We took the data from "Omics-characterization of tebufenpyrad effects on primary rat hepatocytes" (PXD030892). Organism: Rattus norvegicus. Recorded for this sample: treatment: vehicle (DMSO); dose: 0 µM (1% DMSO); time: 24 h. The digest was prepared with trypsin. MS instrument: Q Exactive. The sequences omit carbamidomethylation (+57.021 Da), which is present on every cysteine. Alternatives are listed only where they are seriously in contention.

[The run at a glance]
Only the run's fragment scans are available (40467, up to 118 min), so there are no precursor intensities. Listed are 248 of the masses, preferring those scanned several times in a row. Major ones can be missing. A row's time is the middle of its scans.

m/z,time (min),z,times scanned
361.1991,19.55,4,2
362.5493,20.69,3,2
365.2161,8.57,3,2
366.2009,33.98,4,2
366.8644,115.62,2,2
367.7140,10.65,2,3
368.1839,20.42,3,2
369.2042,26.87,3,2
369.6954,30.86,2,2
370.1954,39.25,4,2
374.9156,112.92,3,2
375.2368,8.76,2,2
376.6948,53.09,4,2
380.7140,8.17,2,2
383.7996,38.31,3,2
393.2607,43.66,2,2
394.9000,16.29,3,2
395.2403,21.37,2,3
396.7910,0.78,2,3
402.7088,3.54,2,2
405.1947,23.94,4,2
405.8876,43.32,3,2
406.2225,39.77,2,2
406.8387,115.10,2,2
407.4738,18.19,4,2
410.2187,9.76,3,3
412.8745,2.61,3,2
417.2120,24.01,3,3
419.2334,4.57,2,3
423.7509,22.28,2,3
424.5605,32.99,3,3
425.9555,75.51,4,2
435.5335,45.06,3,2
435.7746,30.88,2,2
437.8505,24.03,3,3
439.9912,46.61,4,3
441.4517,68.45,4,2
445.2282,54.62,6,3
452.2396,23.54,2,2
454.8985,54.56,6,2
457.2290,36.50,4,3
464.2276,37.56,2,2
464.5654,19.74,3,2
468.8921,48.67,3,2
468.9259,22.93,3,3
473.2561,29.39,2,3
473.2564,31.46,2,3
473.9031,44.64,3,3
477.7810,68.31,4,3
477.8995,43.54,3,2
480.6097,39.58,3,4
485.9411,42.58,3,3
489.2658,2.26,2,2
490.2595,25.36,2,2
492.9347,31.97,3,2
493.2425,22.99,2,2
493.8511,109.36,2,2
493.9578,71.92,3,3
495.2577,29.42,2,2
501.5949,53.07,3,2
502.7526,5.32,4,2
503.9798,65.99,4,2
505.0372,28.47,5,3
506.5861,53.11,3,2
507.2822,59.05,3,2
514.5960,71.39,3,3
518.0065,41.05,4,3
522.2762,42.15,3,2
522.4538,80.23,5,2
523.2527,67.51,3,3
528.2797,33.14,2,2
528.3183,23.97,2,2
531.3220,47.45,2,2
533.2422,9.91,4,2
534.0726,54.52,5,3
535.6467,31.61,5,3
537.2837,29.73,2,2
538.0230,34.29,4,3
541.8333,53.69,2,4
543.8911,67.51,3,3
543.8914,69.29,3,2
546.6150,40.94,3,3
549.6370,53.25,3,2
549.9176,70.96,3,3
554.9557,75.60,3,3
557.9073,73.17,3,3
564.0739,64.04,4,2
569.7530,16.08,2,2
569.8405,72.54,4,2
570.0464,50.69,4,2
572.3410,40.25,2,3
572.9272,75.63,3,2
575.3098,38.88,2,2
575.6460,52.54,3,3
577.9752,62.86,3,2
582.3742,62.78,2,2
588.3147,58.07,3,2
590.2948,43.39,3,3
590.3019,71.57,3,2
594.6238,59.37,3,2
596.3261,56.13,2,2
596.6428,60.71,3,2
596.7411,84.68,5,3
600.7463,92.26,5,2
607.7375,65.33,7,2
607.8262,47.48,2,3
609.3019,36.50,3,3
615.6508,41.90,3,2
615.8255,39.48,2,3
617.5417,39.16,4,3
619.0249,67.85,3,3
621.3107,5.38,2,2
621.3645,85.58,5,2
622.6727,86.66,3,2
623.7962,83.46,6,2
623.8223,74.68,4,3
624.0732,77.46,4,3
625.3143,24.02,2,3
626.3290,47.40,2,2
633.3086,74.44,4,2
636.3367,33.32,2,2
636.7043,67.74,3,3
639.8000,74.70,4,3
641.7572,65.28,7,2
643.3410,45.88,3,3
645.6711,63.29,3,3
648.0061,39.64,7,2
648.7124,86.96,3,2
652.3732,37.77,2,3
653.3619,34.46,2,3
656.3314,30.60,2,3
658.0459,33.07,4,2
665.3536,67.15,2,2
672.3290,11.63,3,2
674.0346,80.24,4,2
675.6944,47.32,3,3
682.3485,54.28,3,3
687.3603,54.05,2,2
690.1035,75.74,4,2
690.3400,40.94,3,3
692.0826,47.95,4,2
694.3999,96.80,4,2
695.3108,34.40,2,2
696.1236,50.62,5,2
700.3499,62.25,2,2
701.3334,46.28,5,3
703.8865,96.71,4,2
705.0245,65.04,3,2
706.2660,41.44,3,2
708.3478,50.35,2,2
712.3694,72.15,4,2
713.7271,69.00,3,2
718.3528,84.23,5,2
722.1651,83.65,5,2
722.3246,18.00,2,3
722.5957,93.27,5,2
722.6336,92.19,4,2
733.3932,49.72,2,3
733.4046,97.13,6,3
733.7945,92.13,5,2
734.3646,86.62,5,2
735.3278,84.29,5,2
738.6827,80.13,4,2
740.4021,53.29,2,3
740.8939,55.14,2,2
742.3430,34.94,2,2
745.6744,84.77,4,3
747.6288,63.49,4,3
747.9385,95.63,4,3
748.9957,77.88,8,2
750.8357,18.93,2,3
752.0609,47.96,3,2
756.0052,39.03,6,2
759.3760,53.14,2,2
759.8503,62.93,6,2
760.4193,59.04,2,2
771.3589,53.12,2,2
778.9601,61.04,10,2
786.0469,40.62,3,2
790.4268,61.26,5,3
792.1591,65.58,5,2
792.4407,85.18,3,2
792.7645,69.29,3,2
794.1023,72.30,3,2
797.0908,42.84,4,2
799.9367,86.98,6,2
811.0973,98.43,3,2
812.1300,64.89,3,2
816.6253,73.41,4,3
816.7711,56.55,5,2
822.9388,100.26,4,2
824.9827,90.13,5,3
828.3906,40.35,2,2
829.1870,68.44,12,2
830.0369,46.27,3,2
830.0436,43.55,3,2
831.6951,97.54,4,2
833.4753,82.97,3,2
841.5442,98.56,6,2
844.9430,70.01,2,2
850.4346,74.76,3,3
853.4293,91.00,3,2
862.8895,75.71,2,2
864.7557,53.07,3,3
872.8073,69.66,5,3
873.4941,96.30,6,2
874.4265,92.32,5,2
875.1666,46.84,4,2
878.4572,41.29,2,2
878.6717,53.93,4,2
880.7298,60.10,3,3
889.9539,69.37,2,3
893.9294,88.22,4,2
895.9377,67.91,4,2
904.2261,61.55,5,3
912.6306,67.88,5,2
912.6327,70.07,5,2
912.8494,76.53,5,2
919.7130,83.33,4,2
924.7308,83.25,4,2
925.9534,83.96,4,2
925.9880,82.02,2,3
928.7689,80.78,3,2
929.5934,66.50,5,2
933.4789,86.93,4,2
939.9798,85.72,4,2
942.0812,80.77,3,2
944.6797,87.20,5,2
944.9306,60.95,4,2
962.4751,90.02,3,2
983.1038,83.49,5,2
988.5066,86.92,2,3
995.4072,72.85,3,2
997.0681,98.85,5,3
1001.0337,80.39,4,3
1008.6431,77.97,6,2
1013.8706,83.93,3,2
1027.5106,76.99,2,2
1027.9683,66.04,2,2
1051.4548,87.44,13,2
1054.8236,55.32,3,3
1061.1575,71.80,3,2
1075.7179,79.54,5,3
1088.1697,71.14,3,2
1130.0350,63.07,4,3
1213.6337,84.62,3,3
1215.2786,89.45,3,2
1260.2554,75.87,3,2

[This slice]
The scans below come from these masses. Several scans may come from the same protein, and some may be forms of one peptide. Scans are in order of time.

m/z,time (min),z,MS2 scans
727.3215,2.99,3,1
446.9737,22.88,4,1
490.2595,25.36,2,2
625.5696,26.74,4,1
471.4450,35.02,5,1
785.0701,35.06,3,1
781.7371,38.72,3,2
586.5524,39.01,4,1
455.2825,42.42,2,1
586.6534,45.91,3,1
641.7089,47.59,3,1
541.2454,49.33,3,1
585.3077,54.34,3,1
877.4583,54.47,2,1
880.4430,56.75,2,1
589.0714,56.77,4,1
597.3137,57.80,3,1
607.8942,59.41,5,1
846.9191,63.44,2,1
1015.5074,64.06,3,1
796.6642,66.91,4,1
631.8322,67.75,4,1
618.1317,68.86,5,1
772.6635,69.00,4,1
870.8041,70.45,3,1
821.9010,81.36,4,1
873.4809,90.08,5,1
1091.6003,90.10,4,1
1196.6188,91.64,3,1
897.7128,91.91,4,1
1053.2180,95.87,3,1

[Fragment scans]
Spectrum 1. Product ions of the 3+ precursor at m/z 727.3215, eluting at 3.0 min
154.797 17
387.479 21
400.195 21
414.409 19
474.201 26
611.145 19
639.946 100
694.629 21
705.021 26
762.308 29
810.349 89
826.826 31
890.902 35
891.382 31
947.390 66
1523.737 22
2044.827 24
Peak assignments: 400.195 b3, 474.201 y8^2, 762.308 y13^2, 826.826 y14^2, 947.390 y8
Best match: VYHKEESSCIHSSCTAER - fairly high, 90%
Source protein: Alpha-1-inhibitor 3 (A1i3, P14046) (or a close relative)

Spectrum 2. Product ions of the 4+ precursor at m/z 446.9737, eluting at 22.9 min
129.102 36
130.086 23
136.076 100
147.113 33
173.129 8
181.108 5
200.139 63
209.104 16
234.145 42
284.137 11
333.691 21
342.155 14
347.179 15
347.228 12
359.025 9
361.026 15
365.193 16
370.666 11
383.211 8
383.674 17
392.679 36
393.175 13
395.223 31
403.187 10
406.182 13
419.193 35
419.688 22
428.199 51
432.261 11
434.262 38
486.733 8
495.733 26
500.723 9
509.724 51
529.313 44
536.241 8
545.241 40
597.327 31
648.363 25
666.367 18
Peak assignments: 129.102 y1-H2O, 130.086 y1-NH3, 136.076 immonium Y, 147.113 y1, 181.108 a2, 209.104 b2, 234.145 y2, 342.155 b6^2, 347.228 y3, 383.674 b7-H2O^2, 392.679 b7^2, 419.193 b8-H2O^2, 428.199 b8^2, 434.262 y4, 500.723 b9-H2O^2, 509.724 b9^2, 536.241 b10-H2O^2, 545.241 b10^2, 597.327 y5
Best match: HAEAHHTAYAVYSLSK - high, 99%
Source protein: Alpha-1-inhibitor 3 (A1i3, P14046) (or a close relative)

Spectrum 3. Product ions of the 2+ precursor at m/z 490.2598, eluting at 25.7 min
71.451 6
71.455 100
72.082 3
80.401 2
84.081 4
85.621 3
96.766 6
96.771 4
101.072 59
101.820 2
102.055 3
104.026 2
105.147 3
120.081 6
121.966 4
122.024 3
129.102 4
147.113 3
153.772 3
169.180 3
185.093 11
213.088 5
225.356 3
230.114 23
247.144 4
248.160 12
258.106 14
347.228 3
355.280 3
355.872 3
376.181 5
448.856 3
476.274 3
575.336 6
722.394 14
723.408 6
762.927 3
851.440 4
Peak assignments: 72.082 immonium V, 84.081 immonium K-NH3, 101.072 a1, 102.055 immonium E, 120.081 immonium F, 129.102 y1-H2O, 147.113 y1, 230.114 a2, 248.160 y2, 258.106 b2, 575.336 y5, 722.394 y6, 851.440 y7
Best match: QEFDVITK - high, 99%
Source protein: Zinc finger, DBF-type containing 2 (Zdbf2, D4A582)

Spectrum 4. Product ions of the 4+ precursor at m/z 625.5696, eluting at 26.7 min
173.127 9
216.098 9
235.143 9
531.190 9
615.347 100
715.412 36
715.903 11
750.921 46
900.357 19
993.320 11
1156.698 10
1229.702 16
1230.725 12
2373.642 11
Peak assignments: 173.127 y3^2, 216.098 b2, 531.190 internal PCGSE, 615.347 y11^2, 715.412 y13^2, 750.921 y14^2, 900.357 b9, 1229.702 y11
Best match: QSPGPCGSEVATVPETGRKDTVVK - fairly high, 90%
Source protein: Alpha-1-inhibitor 3 (A1i3, P14046)

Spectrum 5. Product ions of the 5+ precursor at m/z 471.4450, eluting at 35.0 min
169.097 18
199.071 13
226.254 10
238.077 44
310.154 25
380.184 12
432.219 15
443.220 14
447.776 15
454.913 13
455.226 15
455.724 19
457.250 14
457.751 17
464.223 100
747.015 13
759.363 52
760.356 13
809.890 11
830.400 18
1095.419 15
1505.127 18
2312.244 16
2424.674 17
Peak assignments: 169.097 internal PA, 380.184 y6^2, 443.220 y3, 455.226 y8-H2O^2, 455.724 y8-H2O^2+i, 457.250 b8^2, 457.751 b8^2+i, 464.223 y8^2, 759.363 y6, 830.400 y7
Best match: NKVHLSFSPSQSLPASQTHMR with an M+1 precursor - fairly high, 90%
Source protein: Alpha-1-inhibitor 3 (A1i3, P14046) (or a close relative)

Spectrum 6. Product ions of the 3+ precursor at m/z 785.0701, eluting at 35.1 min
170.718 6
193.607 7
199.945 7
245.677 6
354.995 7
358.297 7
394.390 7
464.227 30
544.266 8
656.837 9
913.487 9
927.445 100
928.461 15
Peak assignments: 464.227 y8^2, 544.266 y4, 656.837 b12^2, 913.487 b8, 927.445 y8, 928.461 y17-H2O^2
Best match: NKVHLSFSPSQSLPASQTHMR with an M+1 precursor - low, 60%
Source protein: Alpha-1-inhibitor 3 (A1i3, P14046) (or a close relative), if the peptide is right

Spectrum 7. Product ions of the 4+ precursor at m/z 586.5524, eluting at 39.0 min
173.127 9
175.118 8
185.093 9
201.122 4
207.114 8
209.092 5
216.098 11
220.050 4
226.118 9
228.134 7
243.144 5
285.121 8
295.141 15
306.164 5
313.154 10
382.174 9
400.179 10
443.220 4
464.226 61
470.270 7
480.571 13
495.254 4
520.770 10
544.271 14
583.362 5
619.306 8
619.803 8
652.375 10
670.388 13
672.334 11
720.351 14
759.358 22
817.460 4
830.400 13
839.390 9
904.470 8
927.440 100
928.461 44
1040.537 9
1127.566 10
Peak assignments: 173.127 internal LS-CO, 175.118 y1, 185.093 internal SP, 201.122 internal LS, 216.098 internal SQ, 226.118 b2-NH3, 228.134 internal VQ, 243.144 b2, 295.141 internal PSQ-H2O, 306.164 y2, 313.154 internal PSQ, 443.220 y3, 464.226 y8^2, 470.270 b4, 480.571 y13^3, 520.770 y9^2, 544.271 y4, 583.362 b5, 619.306 y11-H2O^2, 619.803 y11-NH3^2, 652.375 b6-H2O, 670.388 b6, 672.334 y5, 720.351 y13^2, 759.358 y6, 817.460 b7, 830.400 y7, 927.440 y8, 928.461 y17-H2O^2, 1040.537 y9, 1127.566 y10
Best match: NKVQLSFSPSQSLPASQTHMR - high, 99%
Source protein: a variant or close relative of Alpha-1-inhibitor 3 (A1i3, P14046)

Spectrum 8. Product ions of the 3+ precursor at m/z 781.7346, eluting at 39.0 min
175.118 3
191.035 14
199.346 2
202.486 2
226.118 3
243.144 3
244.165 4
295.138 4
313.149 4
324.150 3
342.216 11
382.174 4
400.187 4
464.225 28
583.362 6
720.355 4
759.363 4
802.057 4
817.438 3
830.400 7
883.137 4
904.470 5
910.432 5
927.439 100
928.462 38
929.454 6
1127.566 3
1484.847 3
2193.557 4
Same neutral mass as scan 7, at another charge and at about the same time. Recurring here: scan 7's b5, y1, y6, y7, y8, y8^2, y10 and y13^2.
Peak assignments: 175.118 y1, 226.118 b2-NH3, 243.144 b2, 295.138 internal PSQ-H2O, 313.149 internal PSQ, 342.216 b3, 464.225 y8^2, 583.362 b5, 720.355 y13^2, 759.363 y6, 830.400 y7, 910.432 y8-NH3, 927.439 y8, 928.462 y17-H2O^2, 1127.566 y10
Best match: NKVQLSFSPSQSLPASQTHMR - fairly high, 90%
Source protein: a variant or close relative of Alpha-1-inhibitor 3 (A1i3, P14046)

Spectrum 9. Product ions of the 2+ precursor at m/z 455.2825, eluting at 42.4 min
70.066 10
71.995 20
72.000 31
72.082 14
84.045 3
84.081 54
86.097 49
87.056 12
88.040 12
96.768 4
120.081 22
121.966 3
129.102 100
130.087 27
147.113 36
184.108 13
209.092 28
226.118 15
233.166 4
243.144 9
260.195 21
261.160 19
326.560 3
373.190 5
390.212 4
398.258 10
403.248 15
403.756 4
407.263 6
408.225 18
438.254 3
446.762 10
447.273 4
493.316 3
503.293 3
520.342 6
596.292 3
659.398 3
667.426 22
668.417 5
Peak assignments: 84.081 immonium K-NH3, 86.097 immonium L/I, 87.056 a1, 120.081 immonium F, 129.102 y1-H2O, 130.087 y1-NH3, 147.113 y1, 226.118 b2-NH3, 233.166 internal FL-CO, 243.144 b2, 260.195 y2, 261.160 internal FL, 373.190 b3-NH3, 390.212 b3, 398.258 y6^2, 407.263 y3, 408.225 internal FLF, 446.762 precursor-NH3^2, 503.293 b4, 520.342 y4
Best match: NKFLFLK - high, 99%
Source protein: Alpha-1-inhibitor 3 (A1i3, P14046) (or a close relative)

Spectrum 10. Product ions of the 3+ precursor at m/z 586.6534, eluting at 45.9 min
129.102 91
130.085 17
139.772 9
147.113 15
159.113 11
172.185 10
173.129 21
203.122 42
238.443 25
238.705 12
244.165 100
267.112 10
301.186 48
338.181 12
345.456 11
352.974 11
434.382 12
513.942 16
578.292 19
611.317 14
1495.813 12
Peak assignments: 129.102 b2^2, 130.085 y1-NH3, 147.113 y1
Best match: KKAQTGTTELPEPQTK with an M+1 precursor - low, 45% or MLRPLINGEKEDKSK - very low, 20%
Source protein: Zinc finger, DBF-type containing 2 (Zdbf2, D4A582), if the peptide is right

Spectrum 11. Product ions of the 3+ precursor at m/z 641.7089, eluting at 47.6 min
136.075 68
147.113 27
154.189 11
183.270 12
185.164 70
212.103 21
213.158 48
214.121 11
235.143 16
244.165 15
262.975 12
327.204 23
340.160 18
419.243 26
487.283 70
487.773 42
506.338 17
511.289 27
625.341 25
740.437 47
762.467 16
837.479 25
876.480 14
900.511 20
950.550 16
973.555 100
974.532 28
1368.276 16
Peak assignments: 147.113 y1, 185.164 a2, 212.103 internal PN, 213.158 b2, 214.121 internal VN, 327.204 b3, 340.160 internal PNQ, 419.243 b8^2, 487.283 y8^2, 506.338 y4, 740.437 b7, 837.479 b8, 876.480 y7, 950.550 b9, 973.555 y8
Best match: LVNIKGDPIPNQQVFIK - high, 99%
Source protein: a variant or close relative of Alpha-1-inhibitor 3 (A1i3, P14046)

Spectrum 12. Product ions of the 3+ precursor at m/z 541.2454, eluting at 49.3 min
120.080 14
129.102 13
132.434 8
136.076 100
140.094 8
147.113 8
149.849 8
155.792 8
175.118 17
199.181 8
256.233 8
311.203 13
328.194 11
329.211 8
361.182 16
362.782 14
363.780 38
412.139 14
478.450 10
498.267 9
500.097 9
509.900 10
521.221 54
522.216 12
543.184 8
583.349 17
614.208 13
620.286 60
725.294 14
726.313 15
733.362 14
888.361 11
Peak assignments: nothing assigned
Best match: no confident match

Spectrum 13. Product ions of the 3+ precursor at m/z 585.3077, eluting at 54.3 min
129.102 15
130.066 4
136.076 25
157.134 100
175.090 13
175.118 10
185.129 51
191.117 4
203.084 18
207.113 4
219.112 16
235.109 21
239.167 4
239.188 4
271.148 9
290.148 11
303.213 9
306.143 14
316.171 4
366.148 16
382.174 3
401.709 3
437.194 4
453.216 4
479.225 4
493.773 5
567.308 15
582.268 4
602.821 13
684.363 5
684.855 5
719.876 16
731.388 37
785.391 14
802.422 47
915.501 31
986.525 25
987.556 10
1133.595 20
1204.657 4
Peak assignments: 136.076 immonium Y, 157.134 a2, 175.090 internal MA-CO, 175.118 y1, 185.129 b2, 191.117 internal AF-CO, 203.084 internal MA, 207.113 internal AY-CO, 219.112 internal AF, 235.109 internal AY, 290.148 internal AFA, 303.213 y2, 306.143 internal AYA, 316.171 b3, 366.148 internal MAY, 382.174 internal YAF, 401.709 y7^2, 453.216 internal AYAF, 493.773 y9^2, 567.308 y10^2, 602.821 y11^2, 684.363 y12^2, 719.876 y13^2, 731.388 y6, 785.391 y14^2, 802.422 y7, 915.501 y8, 986.525 y9, 1133.595 y10, 1204.657 y11
Best match: ALMAYAFALAGNQEKR - high, 99%
Source protein: Alpha-1-inhibitor 3 (A1i3, P14046)

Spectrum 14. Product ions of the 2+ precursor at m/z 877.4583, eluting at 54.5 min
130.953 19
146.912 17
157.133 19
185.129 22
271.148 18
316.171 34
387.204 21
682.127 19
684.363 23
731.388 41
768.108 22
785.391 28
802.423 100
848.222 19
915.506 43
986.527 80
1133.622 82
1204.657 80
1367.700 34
The same neutral mass as scan 13, in a different charge state and at about the same time. The peaks in common include scan 13's b3, y6, y7, y8, y9, y11, y12^2 and y14^2.
Peak assignments: 157.133 a2, 185.129 b2, 316.171 b3, 387.204 b4, 684.363 y12^2, 731.388 y6, 785.391 y14^2, 802.423 y7, 915.506 y8, 986.527 y9, 1133.622 y10, 1204.657 y11, 1367.700 y12
Best match: ALMAYAFALAGNQEKR - high, 99%
Source protein: Alpha-1-inhibitor 3 (A1i3, P14046)

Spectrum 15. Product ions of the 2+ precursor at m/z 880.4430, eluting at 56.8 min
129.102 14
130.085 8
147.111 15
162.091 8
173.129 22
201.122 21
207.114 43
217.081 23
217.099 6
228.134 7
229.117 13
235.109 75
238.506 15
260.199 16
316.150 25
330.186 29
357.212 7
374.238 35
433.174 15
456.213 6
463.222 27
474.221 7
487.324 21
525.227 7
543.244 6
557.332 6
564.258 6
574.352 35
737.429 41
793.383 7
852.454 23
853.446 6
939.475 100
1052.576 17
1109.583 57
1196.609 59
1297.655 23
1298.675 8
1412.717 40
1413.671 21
Peak assignments: 129.102 y1-H2O, 130.085 y1-NH3, 147.111 y1, 173.129 internal SI-CO, 201.122 internal SI, 207.114 a2, 217.081 internal DT, 217.099 b2-H2O, 228.134 internal LN, 229.117 internal ID, 235.109 b2, 260.199 y2, 316.150 internal SID, 330.186 b3-H2O, 357.212 y3-NH3, 374.238 y3, 463.222 b4, 487.324 y4, 557.332 y5-NH3, 564.258 b5, 574.352 y5, 737.429 y6, 852.454 y7, 939.475 y8, 1052.576 y9, 1109.583 y10, 1196.609 y11, 1297.655 y12, 1412.717 y13
Best match: FSIDTSGISDYSLNIK - high, 99%
Source protein: a variant or close relative of Alpha-1-inhibitor 3 (A1i3, P14046)

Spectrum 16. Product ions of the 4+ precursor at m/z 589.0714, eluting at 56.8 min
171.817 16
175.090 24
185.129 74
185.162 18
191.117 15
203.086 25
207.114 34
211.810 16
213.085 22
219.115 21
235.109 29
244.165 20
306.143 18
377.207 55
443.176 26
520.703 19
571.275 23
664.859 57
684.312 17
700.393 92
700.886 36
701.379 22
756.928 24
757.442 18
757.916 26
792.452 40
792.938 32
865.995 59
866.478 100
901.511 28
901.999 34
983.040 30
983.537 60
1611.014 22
Peak assignments: 185.129 b2, 664.859 y11^2, 700.393 y12^2, 756.928 y13^2, 792.452 y14^2, 865.995 y15^2, 901.511 y16^2, 983.040 y17^2, 983.537 y17^2+i
Best match: ALMAYAFALAGNQEKRNEILK with an M+2 precursor - fairly high, 90%
Source protein: Alpha-1-inhibitor 3 (A1i3, P14046)

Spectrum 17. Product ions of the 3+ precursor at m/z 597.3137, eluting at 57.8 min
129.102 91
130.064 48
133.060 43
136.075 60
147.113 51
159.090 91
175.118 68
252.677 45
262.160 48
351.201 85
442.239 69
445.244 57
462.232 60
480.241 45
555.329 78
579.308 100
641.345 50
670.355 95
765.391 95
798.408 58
Peak assignments: 129.102 y1-H2O, 147.113 y1, 159.090 immonium W, 351.201 y3, 442.239 b4, 462.232 y4-H2O, 480.241 y4, 555.329 b5, 579.308 y5, 670.355 b6, 765.391 y6, 798.408 b7
Best match: RLDGIDQNLWVEFGK - high, 99%
Source protein: Kynurenine--oxoglutarate transaminase 1 (Kyat1, Q08415)

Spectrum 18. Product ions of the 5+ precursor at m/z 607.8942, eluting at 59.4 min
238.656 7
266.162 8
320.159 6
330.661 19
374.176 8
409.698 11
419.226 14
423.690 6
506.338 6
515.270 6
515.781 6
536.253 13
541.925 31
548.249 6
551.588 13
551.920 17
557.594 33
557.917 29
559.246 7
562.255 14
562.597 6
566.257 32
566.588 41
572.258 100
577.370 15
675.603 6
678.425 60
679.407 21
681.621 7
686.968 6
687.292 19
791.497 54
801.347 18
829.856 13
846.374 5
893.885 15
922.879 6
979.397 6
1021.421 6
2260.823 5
Peak assignments: 266.162 b2, 423.690 b8^2, 506.338 y4, 577.370 y5, 678.425 y6, 686.968 b20^3, 791.497 y7, 801.347 b15^2, 829.856 b16^2, 846.374 b8, 893.885 b17^2, 979.397 b19^2, 1021.421 b20-NH3^2
Best match: HKDGSYSAFGDHNGQGQGNTWLTAFVLK - fairly high, 90%
Source protein: Alpha-1-inhibitor 3 (A1i3, P14046) (or a close relative)

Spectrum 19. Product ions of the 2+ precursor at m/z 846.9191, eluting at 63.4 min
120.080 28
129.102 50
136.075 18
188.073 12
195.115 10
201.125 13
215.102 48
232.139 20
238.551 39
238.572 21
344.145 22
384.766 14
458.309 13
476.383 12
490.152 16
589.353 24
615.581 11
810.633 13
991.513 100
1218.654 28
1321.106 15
Peak assignments: 201.125 internal IS, 215.102 b2, 232.139 y2, 344.145 b3, 458.309 y4, 589.353 y5, 991.513 y9, 1218.654 y11
Best match: VDEMNISTVDMILGR - high, 99%
Source protein: All-trans-retinol dehydrogenase [NAD(+)] ADH4 (Adh4, Q64563)

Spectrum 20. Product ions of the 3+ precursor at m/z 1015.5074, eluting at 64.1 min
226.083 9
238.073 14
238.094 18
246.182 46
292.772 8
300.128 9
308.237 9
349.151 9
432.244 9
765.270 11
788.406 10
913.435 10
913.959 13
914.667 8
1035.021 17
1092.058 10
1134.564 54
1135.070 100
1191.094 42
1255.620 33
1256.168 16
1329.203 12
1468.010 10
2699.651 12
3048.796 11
Peak assignments: 246.182 y2, 300.128 b3, 349.151 internal NSF, 432.244 y4, 788.406 y15^2, 913.435 y17^2, 1134.564 y21^2, 1135.070 y21^2+i, 1191.094 y22^2
Best match: GQNSFQISLEISYMGSRPASNMVIADVK with an M+2 precursor - medium, 80% or GQNSFQ[+0.9840]ISLEISYMGSRPASNMVIADVK with an M+1 precursor - very low, 5%
Source protein: Alpha-1-inhibitor 3 (A1i3, P14046)

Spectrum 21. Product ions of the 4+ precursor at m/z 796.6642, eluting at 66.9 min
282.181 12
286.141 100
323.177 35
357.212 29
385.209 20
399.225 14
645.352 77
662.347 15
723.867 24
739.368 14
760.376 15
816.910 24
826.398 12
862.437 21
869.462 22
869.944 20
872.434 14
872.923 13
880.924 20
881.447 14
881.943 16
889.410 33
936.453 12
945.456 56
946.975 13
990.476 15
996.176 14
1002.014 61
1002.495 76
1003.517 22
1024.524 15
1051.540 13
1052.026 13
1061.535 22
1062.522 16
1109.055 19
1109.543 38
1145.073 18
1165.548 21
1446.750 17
Peak assignments: 282.181 internal PLA, 323.177 y5^2, 645.352 y5, 723.867 y12^2, 739.368 b13^2, 760.376 y6, 869.462 b15^2, 889.410 y7, 1002.495 y8, 1024.524 b9, 1165.548 y9, 1446.750 y12
Best match: VVSMDKNLHPLNELFPLAYIEDPKMNR - fairly high, 90%
Source protein: Alpha-1-inhibitor 3 (A1i3, P14046) (or a close relative)
Further peaks fit a co-eluting peptide: VADVLEQSLEELAQAESKDQGK (3+, m/z 796.40): 286.141 b3, 385.209 b4, 662.347 y6, 990.476 y9

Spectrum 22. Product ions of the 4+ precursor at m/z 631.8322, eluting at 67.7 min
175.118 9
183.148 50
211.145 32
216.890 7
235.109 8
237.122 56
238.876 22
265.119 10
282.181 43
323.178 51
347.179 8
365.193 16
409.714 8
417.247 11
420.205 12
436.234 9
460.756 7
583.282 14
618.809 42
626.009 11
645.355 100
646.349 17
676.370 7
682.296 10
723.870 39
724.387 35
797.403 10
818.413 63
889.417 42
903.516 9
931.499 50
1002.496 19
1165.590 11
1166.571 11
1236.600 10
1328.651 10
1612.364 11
Relative to scan 21, this peptide measures about 659.33 Da lighter. The peaks in common include that scan's y5, y5^2, y7, y8 and y12^2. Shifted by that mass, divided by the ion's charge: scan 21's b9 to 365.193 (b3 here), b13^2 to 409.714 (b7^2 here).
Peak assignments: 175.118 y1, 183.148 internal PL-CO, 211.145 internal PL, 235.109 internal AY, 282.181 internal PLA, 323.178 y5^2, 347.179 b3-H2O, 365.193 b3, 409.714 b7^2, 420.205 y3, 583.282 y9^2, 618.809 y10^2, 645.355 y5, 723.870 y12^2, 797.403 y13^2, 818.413 b7, 889.417 y7, 931.499 b8, 1002.496 y8, 1165.590 y9, 1166.571 b20-H2O^2, 1236.600 y10
Best match: NLHPLNELFPLAYIEDPKMNR - high, 99%
Source protein: Alpha-1-inhibitor 3 (A1i3, P14046) (or a close relative)

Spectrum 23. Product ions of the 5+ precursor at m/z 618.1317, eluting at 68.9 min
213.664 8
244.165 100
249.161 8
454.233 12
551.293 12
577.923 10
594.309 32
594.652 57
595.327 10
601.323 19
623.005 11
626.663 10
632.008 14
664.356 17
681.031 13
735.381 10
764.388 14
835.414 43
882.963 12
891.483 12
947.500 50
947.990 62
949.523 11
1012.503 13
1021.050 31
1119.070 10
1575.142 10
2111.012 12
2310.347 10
Peak assignments: 244.165 y2, 454.233 internal PLNE, 551.293 b14^3, 594.309 b15^3, 601.323 y5, 632.008 b16^3, 664.356 b11^2, 681.031 b17^3, 764.388 y6, 835.414 b7, 947.500 b16^2, 1021.050 b17^2
Best match: FRVVSMDKNLHPLNELFPLAYIEDPK with an M+1 precursor - fairly high, 90%
Source protein: Alpha-1-inhibitor 3 (A1i3, P14046) (or a close relative)

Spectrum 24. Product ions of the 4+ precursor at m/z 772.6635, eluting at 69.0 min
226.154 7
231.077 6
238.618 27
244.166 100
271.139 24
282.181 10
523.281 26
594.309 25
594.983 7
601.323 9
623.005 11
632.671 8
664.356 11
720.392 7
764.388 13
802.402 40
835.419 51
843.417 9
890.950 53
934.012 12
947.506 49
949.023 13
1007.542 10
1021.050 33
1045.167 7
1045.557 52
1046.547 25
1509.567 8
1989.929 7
Peak assignments: 226.154 y2-H2O, 244.166 y2, 282.181 internal PLA, 523.281 y9^2, 594.309 b15^3, 601.323 y5, 632.671 y16^3, 664.356 b11^2, 720.392 b6, 764.388 y6, 835.419 b7, 890.950 b15^2, 947.506 b16^2, 1021.050 b17^2, 1045.557 y9
Best match: FRVVSMDKNLHPLNELFPLAYIEDPK with an M+2 precursor - fairly high, 90%
Source protein: Alpha-1-inhibitor 3 (A1i3, P14046) (or a close relative)

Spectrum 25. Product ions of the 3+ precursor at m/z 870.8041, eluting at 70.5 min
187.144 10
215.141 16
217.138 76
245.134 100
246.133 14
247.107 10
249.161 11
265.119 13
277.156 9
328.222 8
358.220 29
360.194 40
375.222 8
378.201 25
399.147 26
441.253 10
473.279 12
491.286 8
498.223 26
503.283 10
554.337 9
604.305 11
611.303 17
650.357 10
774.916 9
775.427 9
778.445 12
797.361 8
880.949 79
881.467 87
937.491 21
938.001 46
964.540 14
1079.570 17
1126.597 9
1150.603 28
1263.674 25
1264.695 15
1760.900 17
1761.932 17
Peak assignments: 187.144 internal TI-CO, 215.141 internal TI, 217.138 a2, 245.134 b2, 247.107 internal YT-H2O, 249.161 internal IY-CO, 265.119 internal YT, 277.156 internal IY, 328.222 internal TIL, 358.220 b3, 360.194 internal IYT-H2O, 375.222 y3, 378.201 internal IYT, 399.147 internal PDGE, 491.286 internal LIYT, 503.283 y4, 604.305 b5-H2O, 611.303 internal PDGEVI, 650.357 y5, 774.916 y14^2, 778.445 y6, 880.949 y16^2, 937.491 y17^2, 964.540 y8, 1079.570 y9, 1150.603 y10, 1263.674 y11, 1760.900 y16
Best match: MLIYTILPDGEVIADSVKFQVEK with an M+2 precursor - high, 99%
Source protein: Alpha-1-inhibitor 3 (A1i3, P14046) (or a close relative)

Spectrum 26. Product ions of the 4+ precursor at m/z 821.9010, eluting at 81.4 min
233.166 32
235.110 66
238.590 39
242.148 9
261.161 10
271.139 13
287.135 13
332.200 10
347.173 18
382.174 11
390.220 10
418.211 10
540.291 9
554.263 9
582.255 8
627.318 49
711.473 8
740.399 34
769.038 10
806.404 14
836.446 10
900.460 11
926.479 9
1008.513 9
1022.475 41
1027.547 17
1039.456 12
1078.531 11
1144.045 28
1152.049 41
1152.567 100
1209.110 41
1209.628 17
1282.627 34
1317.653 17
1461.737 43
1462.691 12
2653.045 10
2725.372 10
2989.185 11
Peak assignments: 235.110 b2, 271.139 internal AQA, 287.135 internal SQA, 332.200 internal AFI, 347.173 internal QAF, 418.211 internal AQAF, 540.291 y4, 627.318 y5, 740.399 y6, 926.479 y7, 1027.547 y8, 1078.531 y18^2, 1152.049 y19^2, 1317.653 y22^2, 1461.737 y12
Best match: SFSQAQAFIFIDESHITDAFTWLSHQQK with an M+2 precursor - medium, 70% or SFSQAQ[+0.9840]AFIFIDESHITDAFTWLSHQQK with an M+1 precursor - very low, 10% or SFSQ[+0.9840]AQAFIFIDESHITDAFTWLSHQQK with an M+1 precursor - very low, 10%
Source protein: a variant or close relative of Alpha-1-inhibitor 3 (A1i3, P14046)

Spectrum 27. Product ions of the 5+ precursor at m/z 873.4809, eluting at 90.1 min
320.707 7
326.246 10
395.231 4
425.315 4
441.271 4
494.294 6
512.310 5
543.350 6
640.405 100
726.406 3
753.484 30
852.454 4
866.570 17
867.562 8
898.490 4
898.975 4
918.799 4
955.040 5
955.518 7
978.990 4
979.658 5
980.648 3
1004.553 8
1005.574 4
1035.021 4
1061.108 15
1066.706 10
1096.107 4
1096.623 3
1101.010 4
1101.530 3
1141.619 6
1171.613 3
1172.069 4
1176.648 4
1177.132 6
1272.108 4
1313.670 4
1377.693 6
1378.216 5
Peak assignments: 320.707 y6^2, 326.246 b3, 395.231 internal PPTV, 425.315 b4, 543.350 y5, 640.405 y6, 753.484 y7, 866.570 y8, 918.799 b25^3, 979.658 y9, 1004.553 b18^2, 1061.108 b19^2, 1066.706 y10, 1176.648 b21^2, 1313.670 y36^3, 1377.693 b25^2
Best match: VLIVEPEGIKKEHTFSSLLCASDAELSETLSLLLPPTVVK - fairly high, 90%
Source protein: Alpha-1-inhibitor 3 (A1i3, P14046) (or a close relative)

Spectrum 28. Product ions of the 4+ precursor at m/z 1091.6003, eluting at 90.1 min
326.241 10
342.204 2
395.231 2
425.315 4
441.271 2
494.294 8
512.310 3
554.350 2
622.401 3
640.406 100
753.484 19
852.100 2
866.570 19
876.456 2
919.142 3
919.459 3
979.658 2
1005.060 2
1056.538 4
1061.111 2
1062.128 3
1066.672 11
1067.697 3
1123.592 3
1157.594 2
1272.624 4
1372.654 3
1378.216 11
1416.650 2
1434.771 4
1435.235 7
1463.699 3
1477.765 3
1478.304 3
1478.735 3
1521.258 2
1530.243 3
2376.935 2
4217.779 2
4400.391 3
The same neutral mass as scan 27, in a different charge state and at about the same time. The peaks in common include scan 27's b3, b4, b19^2, y6, y7, y8 and y9.
Peak assignments: 326.241 b3, 342.204 internal IVE, 395.231 internal PPTV, 425.315 b4, 494.294 internal PPTVV, 554.350 b5, 622.401 y6-H2O, 640.406 y6, 753.484 y7, 852.100 b23^3, 866.570 y8, 979.658 y9, 1061.111 b19^2, 1066.672 y10, 1477.765 b27^2
Best match: VLIVEPEGIKKEHTFSSLLCASDAELSETLSLLLPPTVVK - fairly high, 90%
Source protein: Alpha-1-inhibitor 3 (A1i3, P14046) (or a close relative)

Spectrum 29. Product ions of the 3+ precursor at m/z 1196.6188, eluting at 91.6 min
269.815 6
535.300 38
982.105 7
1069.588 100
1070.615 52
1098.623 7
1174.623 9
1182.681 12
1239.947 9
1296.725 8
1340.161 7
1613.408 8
Peak assignments: 535.300 y10^2, 1069.588 y10, 1182.681 y11
Best match: EHTFSSLLCASDAELSETLSLLLPPTVVKDSAR with an M+1 precursor - low, 60%
Source protein: Alpha-1-inhibitor 3 (A1i3, P14046) (or a close relative), if the peptide is right

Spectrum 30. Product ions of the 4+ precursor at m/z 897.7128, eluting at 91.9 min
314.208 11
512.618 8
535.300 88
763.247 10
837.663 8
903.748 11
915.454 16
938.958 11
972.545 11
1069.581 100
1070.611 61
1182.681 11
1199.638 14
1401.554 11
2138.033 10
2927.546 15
Peak assignments: 314.208 internal SLL, 535.300 y10^2, 915.454 b8, 972.545 y9, 1182.681 y11
Best match: EHTFSSLLCASDAELSETLSLLLPPTVVKDSAR with an M+1 precursor - low, 60%
Source protein: Alpha-1-inhibitor 3 (A1i3, P14046) (or a close relative), if the peptide is right

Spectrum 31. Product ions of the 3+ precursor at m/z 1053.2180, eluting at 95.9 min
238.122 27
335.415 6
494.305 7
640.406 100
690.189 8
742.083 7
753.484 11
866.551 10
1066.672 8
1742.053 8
Compared with scan 28, the neutral mass is about 1205.74 Da lighter. Shared peaks include scan 28's y6, y7 and y10.
Peak assignments: 640.406 y6, 753.484 y7, 1066.672 y10
Best match: EHTFSSLLCASDAELSETLSLLLPPTVVK - low, 60%
Source protein: Alpha-1-inhibitor 3 (A1i3, P14046) (or a close relative), if the peptide is right

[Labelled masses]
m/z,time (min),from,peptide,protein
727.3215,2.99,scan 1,VYHKEESSCIHSSCTAER,A1i3 (or a close relative)
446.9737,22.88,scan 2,HAEAHHTAYAVYSLSK,A1i3 (or a close relative)
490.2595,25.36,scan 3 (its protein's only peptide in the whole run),QEFDVITK,Zdbf2 (rests on one peptide)
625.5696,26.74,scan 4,QSPGPCGSEVATVPETGRKDTVVK,A1i3
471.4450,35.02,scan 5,NKVHLSFSPSQSLPASQTHMR with an M+1 precursor,A1i3 (or a close relative)
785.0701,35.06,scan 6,NKVHLSFSPSQSLPASQTHMR with an M+1 precursor (uncertain),"A1i3 (or a close relative), if the peptide is right"
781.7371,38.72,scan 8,NKVQLSFSPSQSLPASQTHMR,a variant or close relative of A1i3
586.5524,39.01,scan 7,NKVQLSFSPSQSLPASQTHMR,a variant or close relative of A1i3
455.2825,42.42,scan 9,NKFLFLK,A1i3 (or a close relative)
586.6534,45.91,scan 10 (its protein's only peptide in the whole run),KKAQTGTTELPEPQTK with an M+1 precursor (only a guess),"Zdbf2, if the peptide is right (rests on one peptide)"
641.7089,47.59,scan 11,LVNIKGDPIPNQQVFIK,a variant or close relative of A1i3
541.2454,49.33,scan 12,unknown,-
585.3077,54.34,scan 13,ALMAYAFALAGNQEKR,A1i3
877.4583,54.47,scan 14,ALMAYAFALAGNQEKR,A1i3
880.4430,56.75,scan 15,FSIDTSGISDYSLNIK,a variant or close relative of A1i3
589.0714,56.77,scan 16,ALMAYAFALAGNQEKRNEILK with an M+2 precursor,A1i3
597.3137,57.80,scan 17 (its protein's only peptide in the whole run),RLDGIDQNLWVEFGK,Kyat1 (rests on one peptide)
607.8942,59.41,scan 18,HKDGSYSAFGDHNGQGQGNTWLTAFVLK,A1i3 (or a close relative)
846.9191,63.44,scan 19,VDEMNISTVDMILGR,Adh4
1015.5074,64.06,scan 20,GQNSFQISLEISYMGSRPASNMVIADVK with an M+2 precursor (uncertain),A1i3
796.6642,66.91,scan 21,VVSMDKNLHPLNELFPLAYIEDPKMNR,A1i3 (or a close relative)
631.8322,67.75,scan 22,NLHPLNELFPLAYIEDPKMNR,A1i3 (or a close relative)
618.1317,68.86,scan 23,FRVVSMDKNLHPLNELFPLAYIEDPK with an M+1 precursor,A1i3 (or a close relative)
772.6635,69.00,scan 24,FRVVSMDKNLHPLNELFPLAYIEDPK with an M+2 precursor,A1i3 (or a close relative)
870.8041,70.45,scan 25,MLIYTILPDGEVIADSVKFQVEK with an M+2 precursor,A1i3 (or a close relative)
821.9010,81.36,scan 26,SFSQAQAFIFIDESHITDAFTWLSHQQK with an M+2 precursor (uncertain),a variant or close relative of A1i3
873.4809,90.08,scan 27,VLIVEPEGIKKEHTFSSLLCASDAELSETLSLLLPPTVVK,A1i3 (or a close relative)
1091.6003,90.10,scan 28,VLIVEPEGIKKEHTFSSLLCASDAELSETLSLLLPPTVVK,A1i3 (or a close relative)
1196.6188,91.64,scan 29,EHTFSSLLCASDAELSETLSLLLPPTVVKDSAR with an M+1 precursor (uncertain),"A1i3 (or a close relative), if the peptide is right"
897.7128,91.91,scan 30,EHTFSSLLCASDAELSETLSLLLPPTVVKDSAR with an M+1 precursor (uncertain),"A1i3 (or a close relative), if the peptide is right"
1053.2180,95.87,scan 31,EHTFSSLLCASDAELSETLSLLLPPTVVK (uncertain),"A1i3 (or a close relative), if the peptide is right"

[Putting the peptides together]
- Scans 1, 2, 4, 5, 7, 8, 9, 11, 13, 14, 15, 16, 18, 20, 21, 22, 23, 24, 25, 26, 27 and 28: 18 peptides of Alpha-1-inhibitor 3 (A1i3, P14046) or of its close relatives. Scans 6, 29, 30 and 31 may belong here too.